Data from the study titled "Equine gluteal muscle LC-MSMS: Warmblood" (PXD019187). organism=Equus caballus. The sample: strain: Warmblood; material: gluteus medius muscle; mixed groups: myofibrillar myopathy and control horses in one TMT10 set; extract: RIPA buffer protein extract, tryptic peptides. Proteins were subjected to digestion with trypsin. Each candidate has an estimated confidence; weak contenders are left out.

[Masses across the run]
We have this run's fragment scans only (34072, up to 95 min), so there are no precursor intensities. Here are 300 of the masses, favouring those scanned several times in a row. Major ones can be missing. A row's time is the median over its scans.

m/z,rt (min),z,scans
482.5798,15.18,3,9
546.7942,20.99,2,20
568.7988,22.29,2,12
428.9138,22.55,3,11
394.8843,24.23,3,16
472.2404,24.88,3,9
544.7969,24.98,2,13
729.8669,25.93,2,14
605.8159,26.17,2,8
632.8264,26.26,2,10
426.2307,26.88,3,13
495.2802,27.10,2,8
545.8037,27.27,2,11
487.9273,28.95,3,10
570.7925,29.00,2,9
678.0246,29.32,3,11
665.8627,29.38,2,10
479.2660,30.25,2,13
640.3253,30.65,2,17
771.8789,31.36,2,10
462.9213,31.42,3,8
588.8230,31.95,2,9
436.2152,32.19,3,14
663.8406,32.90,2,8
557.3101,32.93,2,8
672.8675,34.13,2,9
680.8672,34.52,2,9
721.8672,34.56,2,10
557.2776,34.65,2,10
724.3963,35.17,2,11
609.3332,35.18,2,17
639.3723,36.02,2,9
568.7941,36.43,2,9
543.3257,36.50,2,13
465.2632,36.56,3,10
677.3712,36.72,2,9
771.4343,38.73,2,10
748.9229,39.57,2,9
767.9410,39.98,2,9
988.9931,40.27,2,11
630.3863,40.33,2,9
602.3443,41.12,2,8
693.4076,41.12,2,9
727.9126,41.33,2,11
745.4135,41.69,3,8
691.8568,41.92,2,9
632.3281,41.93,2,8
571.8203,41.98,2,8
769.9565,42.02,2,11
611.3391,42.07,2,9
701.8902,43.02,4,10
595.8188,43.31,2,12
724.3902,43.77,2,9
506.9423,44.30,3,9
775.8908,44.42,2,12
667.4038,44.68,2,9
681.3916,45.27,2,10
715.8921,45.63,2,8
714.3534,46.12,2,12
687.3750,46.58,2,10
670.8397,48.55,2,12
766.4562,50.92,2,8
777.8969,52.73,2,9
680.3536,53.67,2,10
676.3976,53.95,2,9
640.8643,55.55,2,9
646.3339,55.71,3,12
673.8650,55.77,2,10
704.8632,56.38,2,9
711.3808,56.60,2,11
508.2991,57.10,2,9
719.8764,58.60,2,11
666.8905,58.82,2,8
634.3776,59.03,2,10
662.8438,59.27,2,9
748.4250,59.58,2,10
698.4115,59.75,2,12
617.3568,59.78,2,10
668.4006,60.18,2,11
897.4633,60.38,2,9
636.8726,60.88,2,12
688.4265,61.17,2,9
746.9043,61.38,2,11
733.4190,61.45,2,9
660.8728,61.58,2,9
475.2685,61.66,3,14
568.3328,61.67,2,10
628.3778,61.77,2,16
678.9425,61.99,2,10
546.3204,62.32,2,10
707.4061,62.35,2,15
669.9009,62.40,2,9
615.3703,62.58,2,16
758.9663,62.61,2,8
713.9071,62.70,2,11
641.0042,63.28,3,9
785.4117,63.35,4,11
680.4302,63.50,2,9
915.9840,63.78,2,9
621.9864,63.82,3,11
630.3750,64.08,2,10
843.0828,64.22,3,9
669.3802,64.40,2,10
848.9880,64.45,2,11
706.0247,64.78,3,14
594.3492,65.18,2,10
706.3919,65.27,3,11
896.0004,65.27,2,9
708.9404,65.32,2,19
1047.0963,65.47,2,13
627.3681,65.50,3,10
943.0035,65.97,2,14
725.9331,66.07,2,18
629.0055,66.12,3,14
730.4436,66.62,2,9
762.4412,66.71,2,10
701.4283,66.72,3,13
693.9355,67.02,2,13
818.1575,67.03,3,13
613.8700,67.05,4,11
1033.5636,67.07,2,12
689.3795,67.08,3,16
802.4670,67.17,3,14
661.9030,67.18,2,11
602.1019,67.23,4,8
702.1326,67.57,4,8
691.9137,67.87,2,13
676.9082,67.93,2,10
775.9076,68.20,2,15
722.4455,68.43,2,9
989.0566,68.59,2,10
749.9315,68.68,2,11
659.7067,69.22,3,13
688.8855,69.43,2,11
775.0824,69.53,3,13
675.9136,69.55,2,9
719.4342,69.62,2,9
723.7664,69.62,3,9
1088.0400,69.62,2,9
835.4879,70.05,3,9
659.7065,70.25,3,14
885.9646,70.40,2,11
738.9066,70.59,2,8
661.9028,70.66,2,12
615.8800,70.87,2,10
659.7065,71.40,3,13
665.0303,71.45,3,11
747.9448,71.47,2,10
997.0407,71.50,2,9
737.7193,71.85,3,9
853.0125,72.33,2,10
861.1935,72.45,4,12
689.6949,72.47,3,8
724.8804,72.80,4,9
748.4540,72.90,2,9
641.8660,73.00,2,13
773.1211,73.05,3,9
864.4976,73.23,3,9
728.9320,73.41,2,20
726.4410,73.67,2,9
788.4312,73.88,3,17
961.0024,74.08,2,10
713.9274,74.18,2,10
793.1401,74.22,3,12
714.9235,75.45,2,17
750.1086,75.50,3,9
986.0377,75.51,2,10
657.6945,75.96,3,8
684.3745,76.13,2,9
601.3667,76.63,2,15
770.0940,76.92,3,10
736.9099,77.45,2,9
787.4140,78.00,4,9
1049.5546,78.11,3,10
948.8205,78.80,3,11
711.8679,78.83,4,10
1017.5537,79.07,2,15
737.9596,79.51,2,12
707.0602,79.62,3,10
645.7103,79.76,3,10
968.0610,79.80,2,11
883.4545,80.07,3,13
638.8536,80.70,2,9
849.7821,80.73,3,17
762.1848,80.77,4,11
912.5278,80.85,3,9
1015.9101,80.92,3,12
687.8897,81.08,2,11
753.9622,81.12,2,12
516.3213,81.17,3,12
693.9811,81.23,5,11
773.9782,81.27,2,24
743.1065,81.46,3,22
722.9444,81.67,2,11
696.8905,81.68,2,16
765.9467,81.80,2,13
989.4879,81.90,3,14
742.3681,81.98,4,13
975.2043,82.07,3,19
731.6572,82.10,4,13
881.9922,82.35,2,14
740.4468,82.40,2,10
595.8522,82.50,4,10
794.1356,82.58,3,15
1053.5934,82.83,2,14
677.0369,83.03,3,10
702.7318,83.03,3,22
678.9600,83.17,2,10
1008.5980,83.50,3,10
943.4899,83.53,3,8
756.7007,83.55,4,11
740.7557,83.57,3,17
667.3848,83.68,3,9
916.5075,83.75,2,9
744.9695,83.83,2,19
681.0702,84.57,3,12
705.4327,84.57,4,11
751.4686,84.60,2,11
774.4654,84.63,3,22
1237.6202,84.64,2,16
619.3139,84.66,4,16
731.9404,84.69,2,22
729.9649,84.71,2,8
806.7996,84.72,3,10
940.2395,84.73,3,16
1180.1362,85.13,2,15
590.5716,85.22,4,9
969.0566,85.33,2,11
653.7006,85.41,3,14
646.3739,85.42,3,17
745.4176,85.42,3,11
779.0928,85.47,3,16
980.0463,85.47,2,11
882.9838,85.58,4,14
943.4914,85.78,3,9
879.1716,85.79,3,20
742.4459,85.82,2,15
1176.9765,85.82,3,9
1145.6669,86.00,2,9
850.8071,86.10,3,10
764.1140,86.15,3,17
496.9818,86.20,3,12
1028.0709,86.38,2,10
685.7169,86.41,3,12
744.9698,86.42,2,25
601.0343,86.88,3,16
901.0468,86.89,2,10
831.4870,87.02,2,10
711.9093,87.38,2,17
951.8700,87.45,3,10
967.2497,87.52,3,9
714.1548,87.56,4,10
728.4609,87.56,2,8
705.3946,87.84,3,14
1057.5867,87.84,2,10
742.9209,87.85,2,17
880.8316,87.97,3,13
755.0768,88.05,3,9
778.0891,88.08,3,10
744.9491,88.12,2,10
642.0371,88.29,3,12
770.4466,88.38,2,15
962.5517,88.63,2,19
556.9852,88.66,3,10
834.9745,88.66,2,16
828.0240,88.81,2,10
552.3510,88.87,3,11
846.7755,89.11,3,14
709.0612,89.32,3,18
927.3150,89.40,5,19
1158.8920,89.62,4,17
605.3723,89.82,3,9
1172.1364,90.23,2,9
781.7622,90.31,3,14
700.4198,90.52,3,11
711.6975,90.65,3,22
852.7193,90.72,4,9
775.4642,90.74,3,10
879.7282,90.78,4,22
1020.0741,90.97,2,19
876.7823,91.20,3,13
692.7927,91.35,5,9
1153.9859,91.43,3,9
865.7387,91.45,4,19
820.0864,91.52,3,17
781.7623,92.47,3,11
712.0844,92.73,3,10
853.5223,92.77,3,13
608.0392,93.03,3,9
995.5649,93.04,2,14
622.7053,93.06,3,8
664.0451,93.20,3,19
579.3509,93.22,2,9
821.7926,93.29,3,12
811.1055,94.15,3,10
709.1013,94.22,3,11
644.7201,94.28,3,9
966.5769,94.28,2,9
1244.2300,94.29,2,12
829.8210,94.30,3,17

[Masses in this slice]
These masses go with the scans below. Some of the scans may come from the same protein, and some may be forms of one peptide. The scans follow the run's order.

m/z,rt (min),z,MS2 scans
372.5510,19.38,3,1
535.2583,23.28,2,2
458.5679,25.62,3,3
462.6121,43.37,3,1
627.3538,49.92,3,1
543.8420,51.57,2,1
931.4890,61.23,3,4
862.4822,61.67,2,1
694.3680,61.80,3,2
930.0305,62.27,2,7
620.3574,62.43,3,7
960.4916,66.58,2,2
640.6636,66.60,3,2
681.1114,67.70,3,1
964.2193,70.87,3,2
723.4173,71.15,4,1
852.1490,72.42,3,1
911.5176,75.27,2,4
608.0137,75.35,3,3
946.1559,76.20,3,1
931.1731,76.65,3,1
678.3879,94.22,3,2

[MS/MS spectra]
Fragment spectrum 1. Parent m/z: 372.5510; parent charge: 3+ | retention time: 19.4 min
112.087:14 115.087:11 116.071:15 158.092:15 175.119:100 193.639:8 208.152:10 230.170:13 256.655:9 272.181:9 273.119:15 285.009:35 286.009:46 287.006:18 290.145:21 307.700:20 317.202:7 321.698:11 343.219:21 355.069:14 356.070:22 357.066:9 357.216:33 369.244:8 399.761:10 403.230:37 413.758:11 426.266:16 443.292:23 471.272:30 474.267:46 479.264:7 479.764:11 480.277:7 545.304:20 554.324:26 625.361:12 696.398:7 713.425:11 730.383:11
Identified fragments: 175.119 [y1 +R] | 290.145 [y2 +D] | 403.230 [y3 +L] | 474.267 [y4 +A] | 545.304 [y5 +A] | 730.383 [y7 +GQ] | 193.639 [b1^2 +(+229.16)-R] | 443.292 [b2 +G] | 321.698 [b4^2 +QA] | 713.425 [b5 +A] | 357.216 [b5^2] | 413.758 [b6^2 +L] | 471.272 [b7^2 +D] | 158.092 [y1-17] | 273.119 [y2-17] | 426.266 [b2-17] | 554.324 [b3-17] | 625.361 [b4-17] | 696.398 [b5-17] | 112.087 [imm(R-17)] | 230.170 [cleaved tag]
Possible identities:
#1 (+229.16)-RGQAALDR (0.99)
Source protein: Large ribosomal subunit protein uL13 (RPL13A, A0A3Q2H097)

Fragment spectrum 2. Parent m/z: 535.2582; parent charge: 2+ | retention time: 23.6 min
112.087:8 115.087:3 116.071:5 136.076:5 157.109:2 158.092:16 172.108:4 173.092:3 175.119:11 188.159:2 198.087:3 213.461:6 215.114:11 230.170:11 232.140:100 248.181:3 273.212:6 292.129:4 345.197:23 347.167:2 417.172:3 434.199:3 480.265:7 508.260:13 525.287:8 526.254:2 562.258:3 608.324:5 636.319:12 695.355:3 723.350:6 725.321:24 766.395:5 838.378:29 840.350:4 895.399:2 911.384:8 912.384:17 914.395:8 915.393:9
Identified fragments: 175.119 [y1 +R] | 232.140 [y2 +G] | 347.167 [y3 +D] | 434.199 [y4 +S] | 562.258 [y5 +Q] | 725.321 [y6 +Y] | 345.197 [b1 +(+229.16)-D] | 508.260 [b2 +Y] | 636.319 [b3 +Q] | 723.350 [b4 +S] | 838.378 [b5 +D] | 895.399 [b6 +G] | 157.109 [y1-18] | 158.092 [y1-17] | 215.114 [y2-17] | 417.172 [y4-17] | 480.265 [a2] | 608.324 [a3] | 695.355 [a4] | 526.254 [precursor-18^2] | 292.129 [int YQ] | 112.087 [imm(R-17)] | 136.076 [imm(Y)] | 230.170 [cleaved tag]
Possible identities:
#1 (+229.16)-DYQSDGR (0.99)
Source protein: Myozenin 3 (MYOZ3, A0A9L0T8Z0)

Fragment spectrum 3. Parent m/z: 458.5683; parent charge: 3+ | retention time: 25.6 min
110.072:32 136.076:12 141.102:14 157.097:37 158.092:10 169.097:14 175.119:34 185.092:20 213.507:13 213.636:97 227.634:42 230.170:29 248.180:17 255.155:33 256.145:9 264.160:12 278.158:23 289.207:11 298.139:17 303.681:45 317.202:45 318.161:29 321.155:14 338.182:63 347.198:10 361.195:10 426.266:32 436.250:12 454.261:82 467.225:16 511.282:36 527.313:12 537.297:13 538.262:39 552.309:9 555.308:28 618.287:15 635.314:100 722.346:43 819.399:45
Identified fragments: 175.119 [y1 +R] | 338.182 [y2 +Y] | 467.225 [y3 +E] | 538.262 [y4 +A] | 635.314 [y5 +P] | 318.161 [y5^2] | 722.346 [y6 +S] | 819.399 [y7 +P] | 317.202 [b1 +(+229.16)-S] | 454.261 [b2 +H] | 227.634 [b2^2] | 555.308 [b3 +T] | 278.158 [b3^2] | 158.092 [y1-17] | 321.155 [y2-17] | 618.287 [y5-17] | 436.250 [b2-18] | 537.297 [b3-18] | 361.195 [b5-18^2] | 289.207 [a1] | 426.266 [a2] | 527.313 [a3] | 141.102 [int PA-28] | 157.097 [int PS-28] | 169.097 [int PA] | 185.092 [int PS] | 298.139 [int PAE] | 110.072 [imm(H)] | 136.076 [imm(Y)] | 230.170 [cleaved tag]
Possible identities:
#1 (+229.16)-SHTPSPAEYR (0.99)
Source protein: Myozenin 3 (MYOZ3, A0A9L0T8Z0)

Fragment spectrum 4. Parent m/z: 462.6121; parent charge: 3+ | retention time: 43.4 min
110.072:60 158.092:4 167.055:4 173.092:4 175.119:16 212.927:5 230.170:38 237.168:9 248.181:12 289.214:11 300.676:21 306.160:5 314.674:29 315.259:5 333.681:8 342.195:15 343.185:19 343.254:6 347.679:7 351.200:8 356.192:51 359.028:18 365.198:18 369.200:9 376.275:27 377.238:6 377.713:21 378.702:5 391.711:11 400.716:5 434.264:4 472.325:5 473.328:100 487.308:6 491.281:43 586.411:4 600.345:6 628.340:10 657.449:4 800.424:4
Identified fragments: 376.275 [y1 +K(+229.16)] | 473.328 [y2 +P] | 237.168 [y2^2] | 586.411 [y3 +I] | 657.449 [y4 +A] | 377.238 [b1 +(+229.16)-F] | 491.281 [b2 +N] | 628.340 [b3 +H] | 314.674 [b3^2] | 365.198 [b4^2 +T] | 800.424 [b5 +A] | 400.716 [b5^2] | 306.160 [b3-17^2] | 356.192 [b4-18^2] | 391.711 [b5-18^2] | 600.345 [a3] | 173.092 [int TA] | 110.072 [imm(H)] | 230.170 [cleaved tag]
Possible identities:
#1 (+229.16)-FNHTAIPK(+229.16) (0.99)
Source protein: Myozenin 3 (MYOZ3, A0A9L0T8Z0)

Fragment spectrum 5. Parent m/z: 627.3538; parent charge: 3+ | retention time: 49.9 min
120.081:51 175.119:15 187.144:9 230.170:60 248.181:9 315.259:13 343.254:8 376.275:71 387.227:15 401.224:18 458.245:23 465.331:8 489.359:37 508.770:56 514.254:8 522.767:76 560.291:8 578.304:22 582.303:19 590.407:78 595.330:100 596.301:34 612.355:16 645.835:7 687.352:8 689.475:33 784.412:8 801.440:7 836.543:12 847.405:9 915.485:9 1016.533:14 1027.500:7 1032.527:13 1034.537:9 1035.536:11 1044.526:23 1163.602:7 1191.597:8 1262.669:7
Identified fragments: 376.275 [y1 +K(+229.16)] | 489.359 [y2 +I] | 590.407 [y3 +T] | 689.475 [y4 +V] | 836.543 [y5 +F] | 801.440 [b5] | 401.224 [b5^2] | 915.485 [b6 +N] | 458.245 [b6^2] | 1044.526 [b7 +E] | 522.767 [b7^2] | 1191.597 [b8 +F] | 596.301 [b8^2] | 645.835 [b9^2 +V] | 784.412 [b5-17] | 1027.500 [b7-17] | 514.254 [b7-17^2] | 687.352 [b10-18^2] | 1016.533 [a7] | 1163.602 [a8] | 120.081 [imm(F)] | 230.170 [cleaved tag]
Possible identities:
#1 (+229.16)-RTNAENEFVTIK(+229.16) (0.99)
Source protein: Keratin, type II cytoskeletal 1 (KRT1, P04264, Homo sapiens) (or a close relative), a common contaminant

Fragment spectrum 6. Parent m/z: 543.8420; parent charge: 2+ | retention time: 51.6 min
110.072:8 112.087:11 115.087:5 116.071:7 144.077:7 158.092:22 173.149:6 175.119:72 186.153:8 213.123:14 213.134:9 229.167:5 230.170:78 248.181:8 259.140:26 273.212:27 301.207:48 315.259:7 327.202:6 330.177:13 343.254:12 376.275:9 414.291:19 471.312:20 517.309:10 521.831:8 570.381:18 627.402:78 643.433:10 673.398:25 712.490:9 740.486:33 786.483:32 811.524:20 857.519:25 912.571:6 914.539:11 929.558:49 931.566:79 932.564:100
Identified fragments: 175.119 [y1 +R] | 517.309 [y5] | 673.398 [y7 +GV] | 786.483 [y8 +L] | 301.207 [b1 +(+229.16)-A] | 414.291 [b2 +L] | 471.312 [b3 +G] | 570.381 [b4 +V] | 627.402 [b5 +G] | 740.486 [b6 +L] | 811.524 [b7 +A] | 912.571 [b8 +T] | 158.092 [y1-17] | 259.140 [y2-17] | 330.177 [y3-17] | 273.212 [a1] | 712.490 [a6] | 327.202 [int LGVG] | 112.087 [imm(R-17)] | 230.170 [cleaved tag]
Possible identities:
#1 (+229.16)-ALGVGLATR (0.99)
Source protein: Peripheral myelin protein 2 (PMP2, F7BLJ9)

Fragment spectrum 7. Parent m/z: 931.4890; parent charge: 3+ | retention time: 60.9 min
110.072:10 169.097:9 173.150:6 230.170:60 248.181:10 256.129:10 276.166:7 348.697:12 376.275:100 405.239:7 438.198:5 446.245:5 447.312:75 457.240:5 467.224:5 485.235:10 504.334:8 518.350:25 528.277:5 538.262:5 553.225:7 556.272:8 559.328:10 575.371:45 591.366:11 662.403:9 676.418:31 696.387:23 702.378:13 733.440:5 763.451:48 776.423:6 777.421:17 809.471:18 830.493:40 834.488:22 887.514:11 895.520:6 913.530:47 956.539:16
Identified fragments: 376.275 [y1 +K(+229.16)] | 447.312 [y2 +A] | 504.334 [y3 +G] | 591.366 [y4 +S] | 662.403 [y5 +A] | 733.440 [y6 +A] | 830.493 [y7 +P] | 446.245 [b2 +(+229.16)-SE] | 559.328 [b3 +L] | 696.387 [b4 +H] | 348.697 [b4^2] | 809.471 [b5 +I] | 405.239 [b5^2] | 956.539 [b6 +F] | 169.097 [int PA] | 256.129 [int PAS] | 438.198 [int PGGPE] | 467.224 [int PASPGG] | 553.225 [int PGGPED] | 110.072 [imm(H)] | 230.170 [cleaved tag]
Possible identities:
#1 (+229.16)-SELHIFPASPGGPEDAQPAASGAK(+229.16) (0.99)
Source protein: Myozenin 3 (MYOZ3, A0A9L0T8Z0)

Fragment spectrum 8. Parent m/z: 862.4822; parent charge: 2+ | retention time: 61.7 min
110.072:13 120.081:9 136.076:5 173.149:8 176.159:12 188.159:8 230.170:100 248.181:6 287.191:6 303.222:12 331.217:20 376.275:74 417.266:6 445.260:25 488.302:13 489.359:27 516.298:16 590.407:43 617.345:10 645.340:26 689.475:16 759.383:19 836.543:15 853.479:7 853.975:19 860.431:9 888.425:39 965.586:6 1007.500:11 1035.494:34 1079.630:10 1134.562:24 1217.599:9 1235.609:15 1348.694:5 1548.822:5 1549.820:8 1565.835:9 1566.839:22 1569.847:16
Against scan 5, the neutral mass is about 156.09 Da lighter. Shared peaks include that scan's y1, y2, y3, y4 and y5. Shifted by that mass: scan 5's b5 to 645.340 (b4 here), b6 to 759.383 (b5 here), b7 to 888.425 (b6 here), b8 to 1035.494 (b7 here).
Identified fragments: 376.275 [y1 +K(+229.16)] | 489.359 [y2 +I] | 590.407 [y3 +T] | 689.475 [y4 +V] | 836.543 [y5 +F] | 965.586 [y6 +E] | 1079.630 [y7 +N] | 331.217 [b1 +(+229.16)-T] | 445.260 [b2 +N] | 516.298 [b3 +A] | 645.340 [b4 +E] | 759.383 [b5 +N] | 888.425 [b6 +E] | 1035.494 [b7 +F] | 1134.562 [b8 +V] | 1235.609 [b9 +T] | 1348.694 [b10 +I] | 1217.599 [b9-18] | 303.222 [a1] | 417.266 [a2] | 488.302 [a3] | 617.345 [a4] | 860.431 [a6] | 1007.500 [a7] | 853.479 [precursor-18^2] | 853.975 [precursor-17^2] | 120.081 [imm(F)] | 230.170 [cleaved tag]
Possible identities:
#1 (+229.16)-TNAENEFVTIK(+229.16) (0.99)
Source protein: Keratin, type II cytoskeletal 1 (KRT1, P04264, Homo sapiens) (or a close relative), a common contaminant

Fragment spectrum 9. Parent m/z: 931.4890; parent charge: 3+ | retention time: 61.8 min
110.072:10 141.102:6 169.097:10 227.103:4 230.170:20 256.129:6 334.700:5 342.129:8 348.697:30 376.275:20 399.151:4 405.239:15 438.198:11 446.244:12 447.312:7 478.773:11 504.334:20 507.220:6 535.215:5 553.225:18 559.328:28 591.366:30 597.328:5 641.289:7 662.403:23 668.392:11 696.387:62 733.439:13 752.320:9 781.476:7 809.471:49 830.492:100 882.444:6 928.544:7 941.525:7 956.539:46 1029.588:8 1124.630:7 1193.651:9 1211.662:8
The same precursor as scan 7. The peaks in common include scan 7's b6, y1, y2, y3, y4, y5, y6 and y7.
Identified fragments: 376.275 [y1 +K(+229.16)] | 447.312 [y2 +A] | 504.334 [y3 +G] | 591.366 [y4 +S] | 662.403 [y5 +A] | 733.439 [y6 +A] | 830.492 [y7 +P] | 1029.588 [y9 +AQ] | 446.244 [b2 +(+229.16)-SE] | 559.328 [b3 +L] | 696.387 [b4 +H] | 348.697 [b4^2] | 809.471 [b5 +I] | 405.239 [b5^2] | 956.539 [b6 +F] | 478.773 [b6^2] | 1124.630 [b8 +PA] | 1211.662 [b9 +S] | 882.444 [b15^2] | 941.525 [y8-17] | 1193.651 [b9-18] | 597.328 [b9-18^2] | 668.392 [a4] | 781.476 [a5] | 928.544 [a6] | 141.102 [int PA-28] | 169.097 [int PA] | 227.103 [int PE] | 256.129 [int PAS] | 342.129 [int PED] | 399.151 [int GPED] | 438.198 [int PGGPE] | 553.225 [int PGGPED] | 110.072 [imm(H)] | 230.170 [cleaved tag]
Possible identities:
#1 (+229.16)-SELHIFPASPGGPEDAQPAASGAK(+229.16) (0.99)
Source protein: Myozenin 3 (MYOZ3, A0A9L0T8Z0)

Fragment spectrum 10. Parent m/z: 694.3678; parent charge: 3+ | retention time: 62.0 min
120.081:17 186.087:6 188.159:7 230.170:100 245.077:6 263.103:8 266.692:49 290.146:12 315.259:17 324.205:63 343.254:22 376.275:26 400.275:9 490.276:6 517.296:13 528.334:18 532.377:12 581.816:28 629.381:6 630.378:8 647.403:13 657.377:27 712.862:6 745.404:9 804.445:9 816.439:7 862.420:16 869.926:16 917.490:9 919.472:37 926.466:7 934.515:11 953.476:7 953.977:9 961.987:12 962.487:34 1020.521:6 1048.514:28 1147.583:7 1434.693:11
Identified fragments: 376.275 [y1 +K(+229.16)] | 532.377 [y2 +R] | 266.692 [y2^2] | 647.403 [y3 +D] | 324.205 [y3^2] | 934.515 [y6 +TAD] | 517.296 [y7^2 +V] | 581.816 [y8^2 +E] | 712.862 [y10^2 +FD] | 869.926 [y13^2 +GQE] | 343.254 [b1 +(+229.16)-L] | 400.275 [b2 +G] | 528.334 [b3 +Q] | 657.377 [b4 +E] | 804.445 [b5 +F] | 919.472 [b6 +D] | 1048.514 [b7 +E] | 1147.583 [b8 +V] | 1434.693 [b11 +TAD] | 630.378 [y3-17] | 745.404 [y4-17] | 816.439 [y5-17] | 917.490 [y6-17] | 315.259 [a1] | 629.381 [a4] | 1020.521 [a7] | 186.087 [int GQ] | 245.077 [int DE] | 263.103 [int FD] | 120.081 [imm(F)] | 230.170 [cleaved tag]
Possible identities:
#1 (+229.16)-LGQEFDEVTADDRK(+229.16) (0.99)
Source protein: Fatty acid binding protein 4 (FABP4, A0A3Q2L425)

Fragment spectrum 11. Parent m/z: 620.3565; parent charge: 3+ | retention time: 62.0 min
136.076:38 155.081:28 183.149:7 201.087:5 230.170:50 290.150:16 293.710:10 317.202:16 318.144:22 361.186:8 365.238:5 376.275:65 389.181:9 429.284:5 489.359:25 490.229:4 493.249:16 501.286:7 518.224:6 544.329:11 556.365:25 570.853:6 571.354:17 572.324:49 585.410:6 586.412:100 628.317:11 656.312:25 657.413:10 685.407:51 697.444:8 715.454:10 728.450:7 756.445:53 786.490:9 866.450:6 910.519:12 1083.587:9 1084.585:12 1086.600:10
Identified fragments: 376.275 [y1 +K(+229.16)] | 489.359 [y2 +L] | 586.412 [y3 +P] | 293.710 [y3^2] | 715.454 [y4 +E] | 786.490 [y5 +A] | 317.202 [b1 +(+229.16)-S] | 501.286 [b3 +PS] | 572.324 [b4 +A] | 685.407 [b5 +L] | 756.445 [b6 +A] | 910.519 [b8 +PG] | 697.444 [y4-18] | 1086.600 [y8-17] | 544.329 [a4] | 657.413 [a5] | 728.450 [a6] | 155.081 [int PG] | 201.087 [int AE] | 318.144 [int PGY] | 389.181 [int APGY] | 518.224 [int PGYAE] | 136.076 [imm(Y)] | 230.170 [cleaved tag]
Possible identities:
#1 (+229.16)-SPSALAPGYAEPLK(+229.16) (0.99)
Source protein: Myozenin 3 (MYOZ3, A0A9L0T8Z0)

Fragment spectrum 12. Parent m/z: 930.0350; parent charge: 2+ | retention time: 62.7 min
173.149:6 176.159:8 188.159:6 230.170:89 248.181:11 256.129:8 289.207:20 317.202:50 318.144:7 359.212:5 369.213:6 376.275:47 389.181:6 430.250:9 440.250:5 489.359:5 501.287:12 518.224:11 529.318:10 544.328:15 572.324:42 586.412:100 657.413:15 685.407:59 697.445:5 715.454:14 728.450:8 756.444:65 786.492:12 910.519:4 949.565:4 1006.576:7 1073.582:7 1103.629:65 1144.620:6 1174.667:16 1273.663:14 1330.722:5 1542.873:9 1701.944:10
The same neutral mass as scan 11, at another charge. Recurring here: that scan's b5, b6, b8, y1, y2, y3, y4 and y5.
Identified fragments: 376.275 [y1 +K(+229.16)] | 489.359 [y2 +L] | 586.412 [y3 +P] | 715.454 [y4 +E] | 786.492 [y5 +A] | 1006.576 [y7 +GY] | 1103.629 [y8 +P] | 1174.667 [y9 +A] | 1542.873 [y13] | 317.202 [b1 +(+229.16)-S] | 501.287 [b3 +PS] | 572.324 [b4 +A] | 685.407 [b5 +L] | 756.444 [b6 +A] | 910.519 [b8 +PG] | 1073.582 [b9 +Y] | 1144.620 [b10 +A] | 1273.663 [b11 +E] | 697.445 [y4-18] | 289.207 [a1] | 544.328 [a4] | 657.413 [a5] | 728.450 [a6] | 256.129 [int PSA] | 318.144 [int PGY] | 369.213 [int PSAL] | 389.181 [int APGY] | 440.250 [int PSALA] | 518.224 [int PGYAE] | 230.170 [cleaved tag]
Possible identities:
#1 (+229.16)-SPSALAPGYAEPLK(+229.16) (0.99)
Source protein: Myozenin 3 (MYOZ3, A0A9L0T8Z0)

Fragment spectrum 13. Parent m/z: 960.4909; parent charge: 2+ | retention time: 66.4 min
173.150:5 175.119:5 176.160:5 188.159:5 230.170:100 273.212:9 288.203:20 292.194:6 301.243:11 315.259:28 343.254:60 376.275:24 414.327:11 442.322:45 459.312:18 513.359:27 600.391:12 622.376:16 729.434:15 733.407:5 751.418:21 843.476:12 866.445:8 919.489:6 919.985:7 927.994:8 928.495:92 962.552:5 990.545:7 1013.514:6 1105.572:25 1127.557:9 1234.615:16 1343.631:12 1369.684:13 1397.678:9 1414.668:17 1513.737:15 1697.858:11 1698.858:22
Identified fragments: 376.275 [y1 +K(+229.16)] | 343.254 [b1 +(+229.16)-L] | 442.322 [b2 +V] | 513.359 [b3 +A] | 600.391 [b4 +S] | 729.434 [b5 +E] | 843.476 [b6 +N] | 990.545 [b7 +F] | 1105.572 [b8 +D] | 1234.615 [b9 +E] | 1397.678 [b10 +Y] | 459.312 [y2-64] | 622.376 [y3-64] | 751.418 [y4-64] | 866.445 [y5-64] | 1013.514 [y6-64] | 1127.557 [y7-64] | 1343.631 [y9-64] | 1414.668 [y10-64] | 1513.737 [y11-64] | 315.259 [a1] | 414.327 [a2] | 962.552 [a7] | 1369.684 [a10] | 928.495 [precursor-64^2] | 230.170 [cleaved tag]
Possible identities:
#1 (+229.16)-LVASENFDEYM(+15.99)K(+229.16) (0.99)
Source protein: Fatty acid binding protein 4 (FABP4, A0A3Q2L425)

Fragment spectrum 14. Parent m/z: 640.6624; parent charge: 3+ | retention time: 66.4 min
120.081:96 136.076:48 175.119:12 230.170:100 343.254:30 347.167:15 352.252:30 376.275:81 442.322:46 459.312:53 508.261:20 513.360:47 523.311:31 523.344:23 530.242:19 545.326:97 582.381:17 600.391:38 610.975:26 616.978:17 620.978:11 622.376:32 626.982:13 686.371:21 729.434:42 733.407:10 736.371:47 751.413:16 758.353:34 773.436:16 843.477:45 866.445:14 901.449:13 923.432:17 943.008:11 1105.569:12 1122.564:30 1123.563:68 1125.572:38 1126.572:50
The same neutral mass as scan 13, at another charge and at about the same time. The peaks in common include scan 13's b1, b2, b3, b4, b5, b6, b8 and y1.
Identified fragments: 376.275 [y1 +K(+229.16)] | 523.311 [y2 +M(+15.99)] | 686.371 [y3 +Y] | 343.254 [b1 +(+229.16)-L] | 442.322 [b2 +V] | 513.360 [b3 +A] | 600.391 [b4 +S] | 729.434 [b5 +E] | 843.477 [b6 +N] | 1105.569 [b8 +FD] | 459.312 [y2-64] | 622.376 [y3-64] | 751.413 [y4-64] | 866.445 [y5-64] | 582.381 [b4-18] | 120.081 [imm(F)] | 136.076 [imm(Y)] | 230.170 [cleaved tag]
Possible identities:
#1 (+229.16)-LVASENFDEYM(+15.99)K(+229.16) (0.99)
Source protein: Fatty acid binding protein 4 (FABP4, A0A3Q2L425)

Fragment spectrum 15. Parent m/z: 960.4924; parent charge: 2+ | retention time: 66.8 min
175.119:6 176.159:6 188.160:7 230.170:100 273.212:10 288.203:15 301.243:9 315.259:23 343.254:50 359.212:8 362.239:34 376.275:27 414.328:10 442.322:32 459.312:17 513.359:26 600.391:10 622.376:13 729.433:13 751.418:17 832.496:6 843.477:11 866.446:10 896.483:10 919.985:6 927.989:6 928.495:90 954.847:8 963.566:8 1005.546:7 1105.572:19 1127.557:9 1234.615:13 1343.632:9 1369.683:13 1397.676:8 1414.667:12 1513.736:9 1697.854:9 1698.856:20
The same precursor as scan 13 and at about the same time. The peaks in common include scan 13's b3, b4, b5, b6, b8, b9, b10 and y1.
Identified fragments: 376.275 [y1 +K(+229.16)] | 343.254 [b1 +(+229.16)-L] | 442.322 [b2 +V] | 513.359 [b3 +A] | 600.391 [b4 +S] | 729.433 [b5 +E] | 843.477 [b6 +N] | 1105.572 [b8 +FD] | 1234.615 [b9 +E] | 1397.676 [b10 +Y] | 459.312 [y2-64] | 622.376 [y3-64] | 751.418 [y4-64] | 866.446 [y5-64] | 1127.557 [y7-64] | 1343.632 [y9-64] | 1414.667 [y10-64] | 1513.736 [y11-64] | 315.259 [a1] | 414.328 [a2] | 1369.683 [a10] | 928.495 [precursor-64^2] | 230.170 [cleaved tag]
Possible identities:
#1 (+229.16)-LVASENFDEYM(+15.99)K(+229.16) (0.99)
Source protein: Fatty acid binding protein 4 (FABP4, A0A3Q2L425)

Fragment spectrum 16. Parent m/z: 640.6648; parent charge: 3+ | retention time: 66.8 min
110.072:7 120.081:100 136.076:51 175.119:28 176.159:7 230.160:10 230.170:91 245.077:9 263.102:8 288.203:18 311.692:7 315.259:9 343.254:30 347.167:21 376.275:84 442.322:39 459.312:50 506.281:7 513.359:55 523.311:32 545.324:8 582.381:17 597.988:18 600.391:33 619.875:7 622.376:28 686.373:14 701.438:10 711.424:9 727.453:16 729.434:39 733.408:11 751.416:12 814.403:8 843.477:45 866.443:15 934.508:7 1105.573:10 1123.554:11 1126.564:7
The same neutral mass as scan 15, in a different charge state and at about the same time. The peaks in common include that scan's b1, b2, b3, b4, b5, b6, b8 and y1.
Identified fragments: 376.275 [y1 +K(+229.16)] | 523.311 [y2 +M(+15.99)] | 686.373 [y3 +Y] | 343.254 [b1 +(+229.16)-L] | 442.322 [b2 +V] | 513.359 [b3 +A] | 600.391 [b4 +S] | 729.434 [b5 +E] | 843.477 [b6 +N] | 1105.573 [b8 +FD] | 459.312 [y2-64] | 506.281 [y2-17] | 622.376 [y3-64] | 751.416 [y4-64] | 866.443 [y5-64] | 582.381 [b4-18] | 711.424 [b5-18] | 315.259 [a1] | 701.438 [a5] | 245.077 [int DE] | 263.102 [int FD] | 120.081 [imm(F)] | 136.076 [imm(Y)] | 230.170 [cleaved tag]
Possible identities:
#1 (+229.16)-LVASENFDEYM(+15.99)K(+229.16) (0.99)
Source protein: Fatty acid binding protein 4 (FABP4, A0A3Q2L425)

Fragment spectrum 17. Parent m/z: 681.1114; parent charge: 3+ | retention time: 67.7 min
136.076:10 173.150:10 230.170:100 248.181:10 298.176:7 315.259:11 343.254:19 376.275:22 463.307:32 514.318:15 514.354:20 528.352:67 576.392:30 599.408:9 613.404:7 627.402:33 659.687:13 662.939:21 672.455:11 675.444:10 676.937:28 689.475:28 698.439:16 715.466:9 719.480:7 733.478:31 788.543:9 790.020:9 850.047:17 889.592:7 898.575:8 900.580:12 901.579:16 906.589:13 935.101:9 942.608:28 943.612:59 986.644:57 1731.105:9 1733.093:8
Identified fragments: 376.275 [y1 +K(+229.16)] | 463.307 [y2 +S] | 576.392 [y3 +I] | 689.475 [y4 +I] | 788.543 [y5 +V] | 889.592 [y6 +T] | 986.644 [y7 +P] | 672.455 [y8^2 +K(+229.16)] | 850.047 [y12^2] | 343.254 [b1 +(+229.16)-L] | 514.318 [b3 +GN] | 627.402 [b4 +L] | 698.439 [b5 +A] | 528.352 [b6^2 +K(+229.16)] | 676.937 [b9^2 +PTV] | 733.478 [b10^2 +I] | 790.020 [b11^2 +I] | 315.259 [a1] | 599.408 [a4] | 675.444 [precursor-17^3] | 298.176 [int PTV] | 230.170 [cleaved tag]
Possible identities:
#1 (+229.16)-LGNLAK(+229.16)PTVIISK(+229.16) (0.99)
Source protein: Peripheral myelin protein 2 (PMP2, F7BLJ9)

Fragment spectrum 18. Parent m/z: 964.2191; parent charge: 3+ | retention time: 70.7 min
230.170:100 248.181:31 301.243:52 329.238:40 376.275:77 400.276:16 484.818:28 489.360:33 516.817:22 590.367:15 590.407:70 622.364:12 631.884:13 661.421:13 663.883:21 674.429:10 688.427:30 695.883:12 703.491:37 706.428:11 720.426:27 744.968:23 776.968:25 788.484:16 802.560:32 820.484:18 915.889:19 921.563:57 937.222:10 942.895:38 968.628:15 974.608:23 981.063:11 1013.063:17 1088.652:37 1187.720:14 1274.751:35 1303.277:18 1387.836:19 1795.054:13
Identified fragments: 376.275 [y1 +K(+229.16)] | 489.360 [y2 +I] | 590.407 [y3 +T] | 703.491 [y4 +I] | 802.560 [y5 +V] | 974.608 [y7 +GD] | 1088.652 [y8 +N] | 1187.720 [y9 +V] | 1274.751 [y10 +S] | 1387.836 [y11 +I] | 329.238 [b1 +(+229.16)-V] | 400.276 [b2 +A] | 516.817 [b6^2] | 622.364 [b8^2 +PN] | 695.883 [b9^2 +M(+15.99)] | 1795.054 [y15-64] | 968.628 [b6-64] | 301.243 [a1] | 942.895 [precursor-64^3] | 230.170 [cleaved tag]
Possible identities:
#1 (+229.16)-VAGM(+15.99)AK(+229.16)PNM(+15.99)IISVNGDVITIK(+229.16) (0.99)
Source protein: Fatty acid binding protein 4 (FABP4, A0A3Q2L425)

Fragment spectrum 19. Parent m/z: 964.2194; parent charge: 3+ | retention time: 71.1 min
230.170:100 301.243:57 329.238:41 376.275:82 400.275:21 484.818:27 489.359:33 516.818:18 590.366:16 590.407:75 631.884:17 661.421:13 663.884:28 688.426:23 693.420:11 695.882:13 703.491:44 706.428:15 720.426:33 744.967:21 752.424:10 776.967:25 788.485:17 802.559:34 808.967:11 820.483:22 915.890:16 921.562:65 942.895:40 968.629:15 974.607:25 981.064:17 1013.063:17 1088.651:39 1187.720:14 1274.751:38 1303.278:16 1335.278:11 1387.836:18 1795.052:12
The same precursor as scan 18 and at about the same time. Recurring here: that scan's y3, y4, y5, y7, y8, y9, y10 and y11.
Identified fragments: 376.275 [y1 +K(+229.16)] | 489.359 [y2 +I] | 590.407 [y3 +T] | 703.491 [y4 +I] | 802.559 [y5 +V] | 974.607 [y7 +GD] | 1088.651 [y8 +N] | 1187.720 [y9 +V] | 1274.751 [y10 +S] | 1387.836 [y11 +I] | 329.238 [b1 +(+229.16)-V] | 400.275 [b2 +A] | 516.818 [b6^2] | 695.882 [b9^2 +PNM(+15.99)] | 752.424 [b10^2 +I] | 808.967 [b11^2 +I] | 1795.052 [y15-64] | 968.629 [b6-64] | 301.243 [a1] | 942.895 [precursor-64^3] | 230.170 [cleaved tag]
Possible identities:
#1 (+229.16)-VAGM(+15.99)AK(+229.16)PNM(+15.99)IISVNGDVITIK(+229.16) (0.99)
Source protein: Fatty acid binding protein 4 (FABP4, A0A3Q2L425)

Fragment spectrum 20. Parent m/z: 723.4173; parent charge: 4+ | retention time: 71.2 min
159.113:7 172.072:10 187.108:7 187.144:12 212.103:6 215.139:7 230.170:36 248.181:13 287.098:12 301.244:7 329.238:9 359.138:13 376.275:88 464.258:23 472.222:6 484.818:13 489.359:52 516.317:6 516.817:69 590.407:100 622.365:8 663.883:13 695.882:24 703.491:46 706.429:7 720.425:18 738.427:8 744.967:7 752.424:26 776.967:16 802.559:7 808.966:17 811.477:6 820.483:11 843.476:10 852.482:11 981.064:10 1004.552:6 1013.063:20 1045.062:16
The same neutral mass as scan 19, at another charge and at about the same time. Recurring here: scan 19's b9^2, b10^2, b11^2, y1, y2, y3, y4 and y5.
Identified fragments: 376.275 [y1 +K(+229.16)] | 489.359 [y2 +I] | 590.407 [y3 +T] | 703.491 [y4 +I] | 802.559 [y5 +V] | 329.238 [b1 +(+229.16)-V] | 516.817 [b6^2] | 622.365 [b8^2 +PN] | 695.882 [b9^2 +M(+15.99)] | 752.424 [b10^2 +I] | 808.966 [b11^2 +I] | 852.482 [b12^2 +S] | 1045.062 [b16^2] | 843.476 [b12-18^2] | 301.244 [a1] | 159.113 [int SV-28] | 172.072 [int NG] | 187.108 [int SV] | 187.144 [int IT-28] | 212.103 [int PN] | 215.139 [int IT] | 287.098 [int NGD] | 359.138 [int PNM(+15.99)] | 472.222 [int PNM(+15.99)I] | 230.170 [cleaved tag]
Possible identities:
#1 (+229.16)-VAGM(+15.99)AK(+229.16)PNM(+15.99)IISVNGDVITIK(+229.16) (0.99)
Source protein: Fatty acid binding protein 4 (FABP4, A0A3Q2L425)

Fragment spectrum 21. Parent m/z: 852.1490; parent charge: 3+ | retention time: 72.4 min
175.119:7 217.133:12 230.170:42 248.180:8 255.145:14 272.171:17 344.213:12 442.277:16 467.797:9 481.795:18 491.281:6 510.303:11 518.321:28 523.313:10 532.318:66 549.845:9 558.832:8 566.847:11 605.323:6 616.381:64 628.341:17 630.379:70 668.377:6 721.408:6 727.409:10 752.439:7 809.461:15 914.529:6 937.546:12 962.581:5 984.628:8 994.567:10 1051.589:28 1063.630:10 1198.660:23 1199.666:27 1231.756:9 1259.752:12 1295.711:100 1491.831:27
Identified fragments: 175.119 [y1 +R] | 272.171 [y2 +P] | 442.277 [y4 +AV] | 628.341 [y6 +GE] | 727.409 [y7 +V] | 937.546 [y9 +PL] | 994.567 [y10 +G] | 1051.589 [y11 +G] | 1198.660 [y12 +F] | 1295.711 [y13 +P] | 1491.831 [y15 +PV] | 344.213 [b1 +(+229.16)-N] | 491.281 [b2 +F] | 605.323 [b3 +N] | 962.581 [b4 +K(+229.16)] | 481.795 [b4^2] | 1063.630 [b5 +T] | 532.318 [b5^2] | 1259.752 [b7 +PV] | 630.379 [b7^2] | 752.439 [b9^2 +PF] | 809.461 [b11^2 +GG] | 914.529 [b13^2 +PL] | 255.145 [y2-17] | 523.313 [b5-18^2] | 1231.756 [a7] | 230.170 [cleaved tag] | 1199.666 [y12 iso1]
Possible identities:
#1 (+229.16)-NFNK(+229.16)TPVPFGGPLVGEAVPR (0.99)
Source protein: Myozenin 3 (MYOZ3, A0A9L0T8Z0)

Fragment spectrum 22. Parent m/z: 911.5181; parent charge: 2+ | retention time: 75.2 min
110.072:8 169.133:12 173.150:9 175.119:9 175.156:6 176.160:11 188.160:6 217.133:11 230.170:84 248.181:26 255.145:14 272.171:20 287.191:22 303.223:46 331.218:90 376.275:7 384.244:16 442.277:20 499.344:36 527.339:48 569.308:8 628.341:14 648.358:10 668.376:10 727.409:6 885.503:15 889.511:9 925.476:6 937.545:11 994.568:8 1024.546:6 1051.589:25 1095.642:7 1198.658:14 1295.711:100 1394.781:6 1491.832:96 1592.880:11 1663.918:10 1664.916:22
Against scan 21, this peptide measures about 732.40 Da lighter. The peaks in common include scan 21's y6, y7, y9, y10, y11, y12, y13 and y15. Shifted by that mass: scan 21's b5 to 331.218 (b1 here), b7 to 527.339 (b3 here).
Identified fragments: 175.119 [y1 +R] | 272.171 [y2 +P] | 442.277 [y4 +AV] | 628.341 [y6 +GE] | 727.409 [y7 +V] | 937.545 [y9 +PL] | 994.568 [y10 +G] | 1051.589 [y11 +G] | 1198.658 [y12 +F] | 1295.711 [y13 +P] | 648.358 [y13^2] | 1394.781 [y14 +V] | 1491.832 [y15 +P] | 331.218 [b1 +(+229.16)-T] | 527.339 [b3 +PV] | 885.503 [b7] | 1095.642 [b9 +PL] | 255.145 [y2-17] | 303.223 [a1] | 499.344 [a3] | 569.308 [int PFGGPL] | 230.170 [cleaved tag]
Possible identities:
#1 (+229.16)-TPVPFGGPLVGEAVPR (0.99)
Source protein: Myozenin 3 (MYOZ3, A0A9L0T8Z0)

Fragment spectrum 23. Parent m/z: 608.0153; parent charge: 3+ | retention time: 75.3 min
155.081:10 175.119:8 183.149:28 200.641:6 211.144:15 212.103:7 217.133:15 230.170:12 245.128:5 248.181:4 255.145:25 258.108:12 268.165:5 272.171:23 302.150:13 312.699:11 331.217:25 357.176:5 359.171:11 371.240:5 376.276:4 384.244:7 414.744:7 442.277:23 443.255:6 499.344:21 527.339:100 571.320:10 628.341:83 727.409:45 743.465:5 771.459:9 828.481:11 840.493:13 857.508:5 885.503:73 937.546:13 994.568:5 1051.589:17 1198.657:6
The same neutral mass as scan 22, at another charge and at about the same time. Shared peaks include that scan's y2, y4, y6, y7, y9, y10, y11 and y12.
Identified fragments: 175.119 [y1 +R] | 272.171 [y2 +P] | 371.240 [y3 +V] | 442.277 [y4 +A] | 571.320 [y5 +E] | 628.341 [y6 +G] | 727.409 [y7 +V] | 840.493 [y8 +L] | 937.546 [y9 +P] | 994.568 [y10 +G] | 1051.589 [y11 +G] | 1198.657 [y12 +F] | 331.217 [b1 +(+229.16)-T] | 527.339 [b3 +PV] | 771.459 [b5 +PF] | 828.481 [b6 +G] | 885.503 [b7 +G] | 255.145 [y2-17] | 499.344 [a3] | 743.465 [a5] | 857.508 [a7] | 155.081 [int GP] | 183.149 [int PL-28] | 211.144 [int PL] | 212.103 [int GGP] | 217.133 [int PF-28] | 245.128 [int PF] | 258.108 [int GEA] | 268.165 [int GPL] | 302.150 [int PFG] | 357.176 [int VGEA] | 359.171 [int PFGG] | 230.170 [cleaved tag]
Possible identities:
#1 (+229.16)-TPVPFGGPLVGEAVPR (0.99)
Source protein: Myozenin 3 (MYOZ3, A0A9L0T8Z0)

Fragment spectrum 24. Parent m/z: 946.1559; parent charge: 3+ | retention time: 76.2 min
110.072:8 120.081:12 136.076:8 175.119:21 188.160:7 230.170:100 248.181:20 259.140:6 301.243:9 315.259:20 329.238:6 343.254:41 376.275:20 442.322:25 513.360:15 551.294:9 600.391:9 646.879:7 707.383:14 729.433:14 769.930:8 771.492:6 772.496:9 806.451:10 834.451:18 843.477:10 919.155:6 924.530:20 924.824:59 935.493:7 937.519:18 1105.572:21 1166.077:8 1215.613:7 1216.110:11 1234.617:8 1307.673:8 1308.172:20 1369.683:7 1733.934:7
Against scan 16, the neutral mass is about 916.47 Da heavier. The peaks in common include scan 16's b1, b2, b3, b4, b5, b6 and b8.
Identified fragments: 175.119 [y1 +R] | 551.294 [y5] | 707.383 [y7 +GV] | 806.451 [y8 +V] | 935.493 [y9 +E] | 646.879 [y10^2 +K(+229.16)] | 343.254 [b1 +(+229.16)-L] | 442.322 [b2 +V] | 513.360 [b3 +A] | 600.391 [b4 +S] | 729.433 [b5 +E] | 843.477 [b6 +N] | 1105.572 [b8 +FD] | 1234.617 [b9 +E] | 259.140 [y2-17] | 315.259 [a1] | 924.824 [precursor-64^3] | 120.081 [imm(F)] | 136.076 [imm(Y)] | 230.170 [cleaved tag]
Possible identities:
#1 (+229.16)-LVASENFDEYM(+15.99)K(+229.16)EVGVGFATR (0.99)
Source protein: Fatty acid binding protein 4 (FABP4, A0A3Q2L425)

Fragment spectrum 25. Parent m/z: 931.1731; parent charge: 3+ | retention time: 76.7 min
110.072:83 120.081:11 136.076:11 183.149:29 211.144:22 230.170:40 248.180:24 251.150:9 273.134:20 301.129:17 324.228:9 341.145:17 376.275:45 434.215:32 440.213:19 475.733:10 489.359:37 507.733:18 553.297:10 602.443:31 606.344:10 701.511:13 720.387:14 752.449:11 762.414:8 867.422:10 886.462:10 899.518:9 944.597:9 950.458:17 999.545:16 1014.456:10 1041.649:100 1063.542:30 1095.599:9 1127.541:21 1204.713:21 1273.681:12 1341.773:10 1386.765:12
Identified fragments: 376.275 [y1 +K(+229.16)] | 489.359 [y2 +I] | 602.443 [y3 +I] | 701.511 [y4 +V] | 944.597 [y6 +NE] | 1041.649 [y7 +P] | 1204.713 [y8 +Y] | 1341.773 [y9 +H] | 606.344 [b3 +(+229.16)-FTQ] | 720.387 [b4 +N] | 867.422 [b5 +M(+15.99)] | 1014.456 [b6 +M(+15.99)] | 1127.541 [b7 +I] | 950.458 [b6-64] | 1063.542 [b7-64] | 1273.681 [b9-64] | 1386.765 [b10-64] | 183.149 [int IP-28] | 211.144 [int IP] | 251.150 [int IH] | 273.134 [int HY-28] | 301.129 [int HY] | 324.228 [int IPI] | 341.145 [int PNE] | 440.213 [int PNEV] | 553.297 [int PNEVI] | 110.072 [imm(H)] | 120.081 [imm(F)] | 136.076 [imm(Y)] | 230.170 [cleaved tag]
Possible identities:
#1 (+229.16)-FTQNM(+15.99)M(+15.99)IPIIHYPNEVIIK(+229.16) (0.99)
Source protein: NAD(P)H oxidoreductase RTN4IP1, mitochondrial (RTN4IP1, A0A3Q2KSF6)

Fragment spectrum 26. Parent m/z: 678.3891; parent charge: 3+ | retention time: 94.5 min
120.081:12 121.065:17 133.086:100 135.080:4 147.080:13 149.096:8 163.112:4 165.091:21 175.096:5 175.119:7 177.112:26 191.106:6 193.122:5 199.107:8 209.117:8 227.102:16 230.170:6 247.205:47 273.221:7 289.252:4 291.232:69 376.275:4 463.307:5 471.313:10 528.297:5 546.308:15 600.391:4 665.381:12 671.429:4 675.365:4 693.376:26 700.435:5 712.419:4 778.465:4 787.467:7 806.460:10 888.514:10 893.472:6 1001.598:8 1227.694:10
Identified fragments: 175.119 [y1 +R] | 700.435 [y6] | 787.467 [y7 +S] | 888.514 [y8 +T] | 1001.598 [y9 +L] | 1227.694 [y11 +PE] | 546.308 [b4] | 693.376 [b5 +F] | 806.460 [b6 +I] | 528.297 [b4-18] | 675.365 [b5-18] | 665.381 [a5] | 778.465 [a6] | 120.081 [imm(F)] | 230.170 [cleaved tag]
Possible identities:
#1 (+229.16)-AGTSFIPELTSGLELLR (0.99)
Source protein: Myozenin 3 (MYOZ3, A0A9L0T8Z0)

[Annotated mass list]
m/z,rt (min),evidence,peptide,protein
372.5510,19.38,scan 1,(+229.16)-RGQAALDR,RPL13A
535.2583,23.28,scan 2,(+229.16)-DYQSDGR,MYOZ3
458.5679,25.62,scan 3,(+229.16)-SHTPSPAEYR,MYOZ3
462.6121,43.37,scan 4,(+229.16)-FNHTAIPK(+229.16),MYOZ3
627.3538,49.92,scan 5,(+229.16)-RTNAENEFVTIK(+229.16),"KRT1 of Homo sapiens (or a close relative), a contaminant"
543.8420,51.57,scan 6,(+229.16)-ALGVGLATR,PMP2
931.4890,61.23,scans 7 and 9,(+229.16)-SELHIFPASPGGPEDAQPAASGAK(+229.16),MYOZ3
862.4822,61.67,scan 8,(+229.16)-TNAENEFVTIK(+229.16),"KRT1 of Homo sapiens (or a close relative), a contaminant"
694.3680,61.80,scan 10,(+229.16)-LGQEFDEVTADDRK(+229.16),FABP4
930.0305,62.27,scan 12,(+229.16)-SPSALAPGYAEPLK(+229.16),MYOZ3
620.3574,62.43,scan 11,(+229.16)-SPSALAPGYAEPLK(+229.16),MYOZ3
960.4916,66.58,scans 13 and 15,(+229.16)-LVASENFDEYM(+15.99)K(+229.16),FABP4
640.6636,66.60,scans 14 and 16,(+229.16)-LVASENFDEYM(+15.99)K(+229.16),FABP4
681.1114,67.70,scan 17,(+229.16)-LGNLAK(+229.16)PTVIISK(+229.16),PMP2
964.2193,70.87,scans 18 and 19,(+229.16)-VAGM(+15.99)AK(+229.16)PNM(+15.99)IISVNGDVITIK(+229.16),FABP4
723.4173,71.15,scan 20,(+229.16)-VAGM(+15.99)AK(+229.16)PNM(+15.99)IISVNGDVITIK(+229.16),FABP4
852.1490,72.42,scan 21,(+229.16)-NFNK(+229.16)TPVPFGGPLVGEAVPR,MYOZ3
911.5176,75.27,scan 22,(+229.16)-TPVPFGGPLVGEAVPR,MYOZ3
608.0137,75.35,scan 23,(+229.16)-TPVPFGGPLVGEAVPR,MYOZ3
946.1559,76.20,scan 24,(+229.16)-LVASENFDEYM(+15.99)K(+229.16)EVGVGFATR,FABP4
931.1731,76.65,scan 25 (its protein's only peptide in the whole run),(+229.16)-FTQNM(+15.99)M(+15.99)IPIIHYPNEVIIK(+229.16),RTN4IP1 (rests on one peptide)
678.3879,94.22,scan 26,(+229.16)-AGTSFIPELTSGLELLR,MYOZ3

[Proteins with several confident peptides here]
- Scans 2, 3, 4, 7, 9, 11, 12, 21, 22, 23 and 26: 8 peptides of Myozenin 3 (MYOZ3, A0A9L0T8Z0). These scans cover residues 102-125, 129-142, 149-156 and 170-223 of its 245 residues.
- Scans 5 and 8: 2 peptides of Keratin, type II cytoskeletal 1 (KRT1, P04264, Homo sapiens), a common contaminant. These scans cover residues 277-288 of its 644 residues.
- Scans 6 and 17: 2 peptides of Peripheral myelin protein 2 (PMP2, F7BLJ9). These scans cover residues 23-31 and 33-45 of its 134 residues.
- Scans 10, 13, 14, 15, 16, 18, 19, 20 and 24: 4 peptides of Fatty acid binding protein 4 (FABP4, A0A3Q2L425). These scans cover residues 11-31, 33-53 and 67-80 of its 183 residues.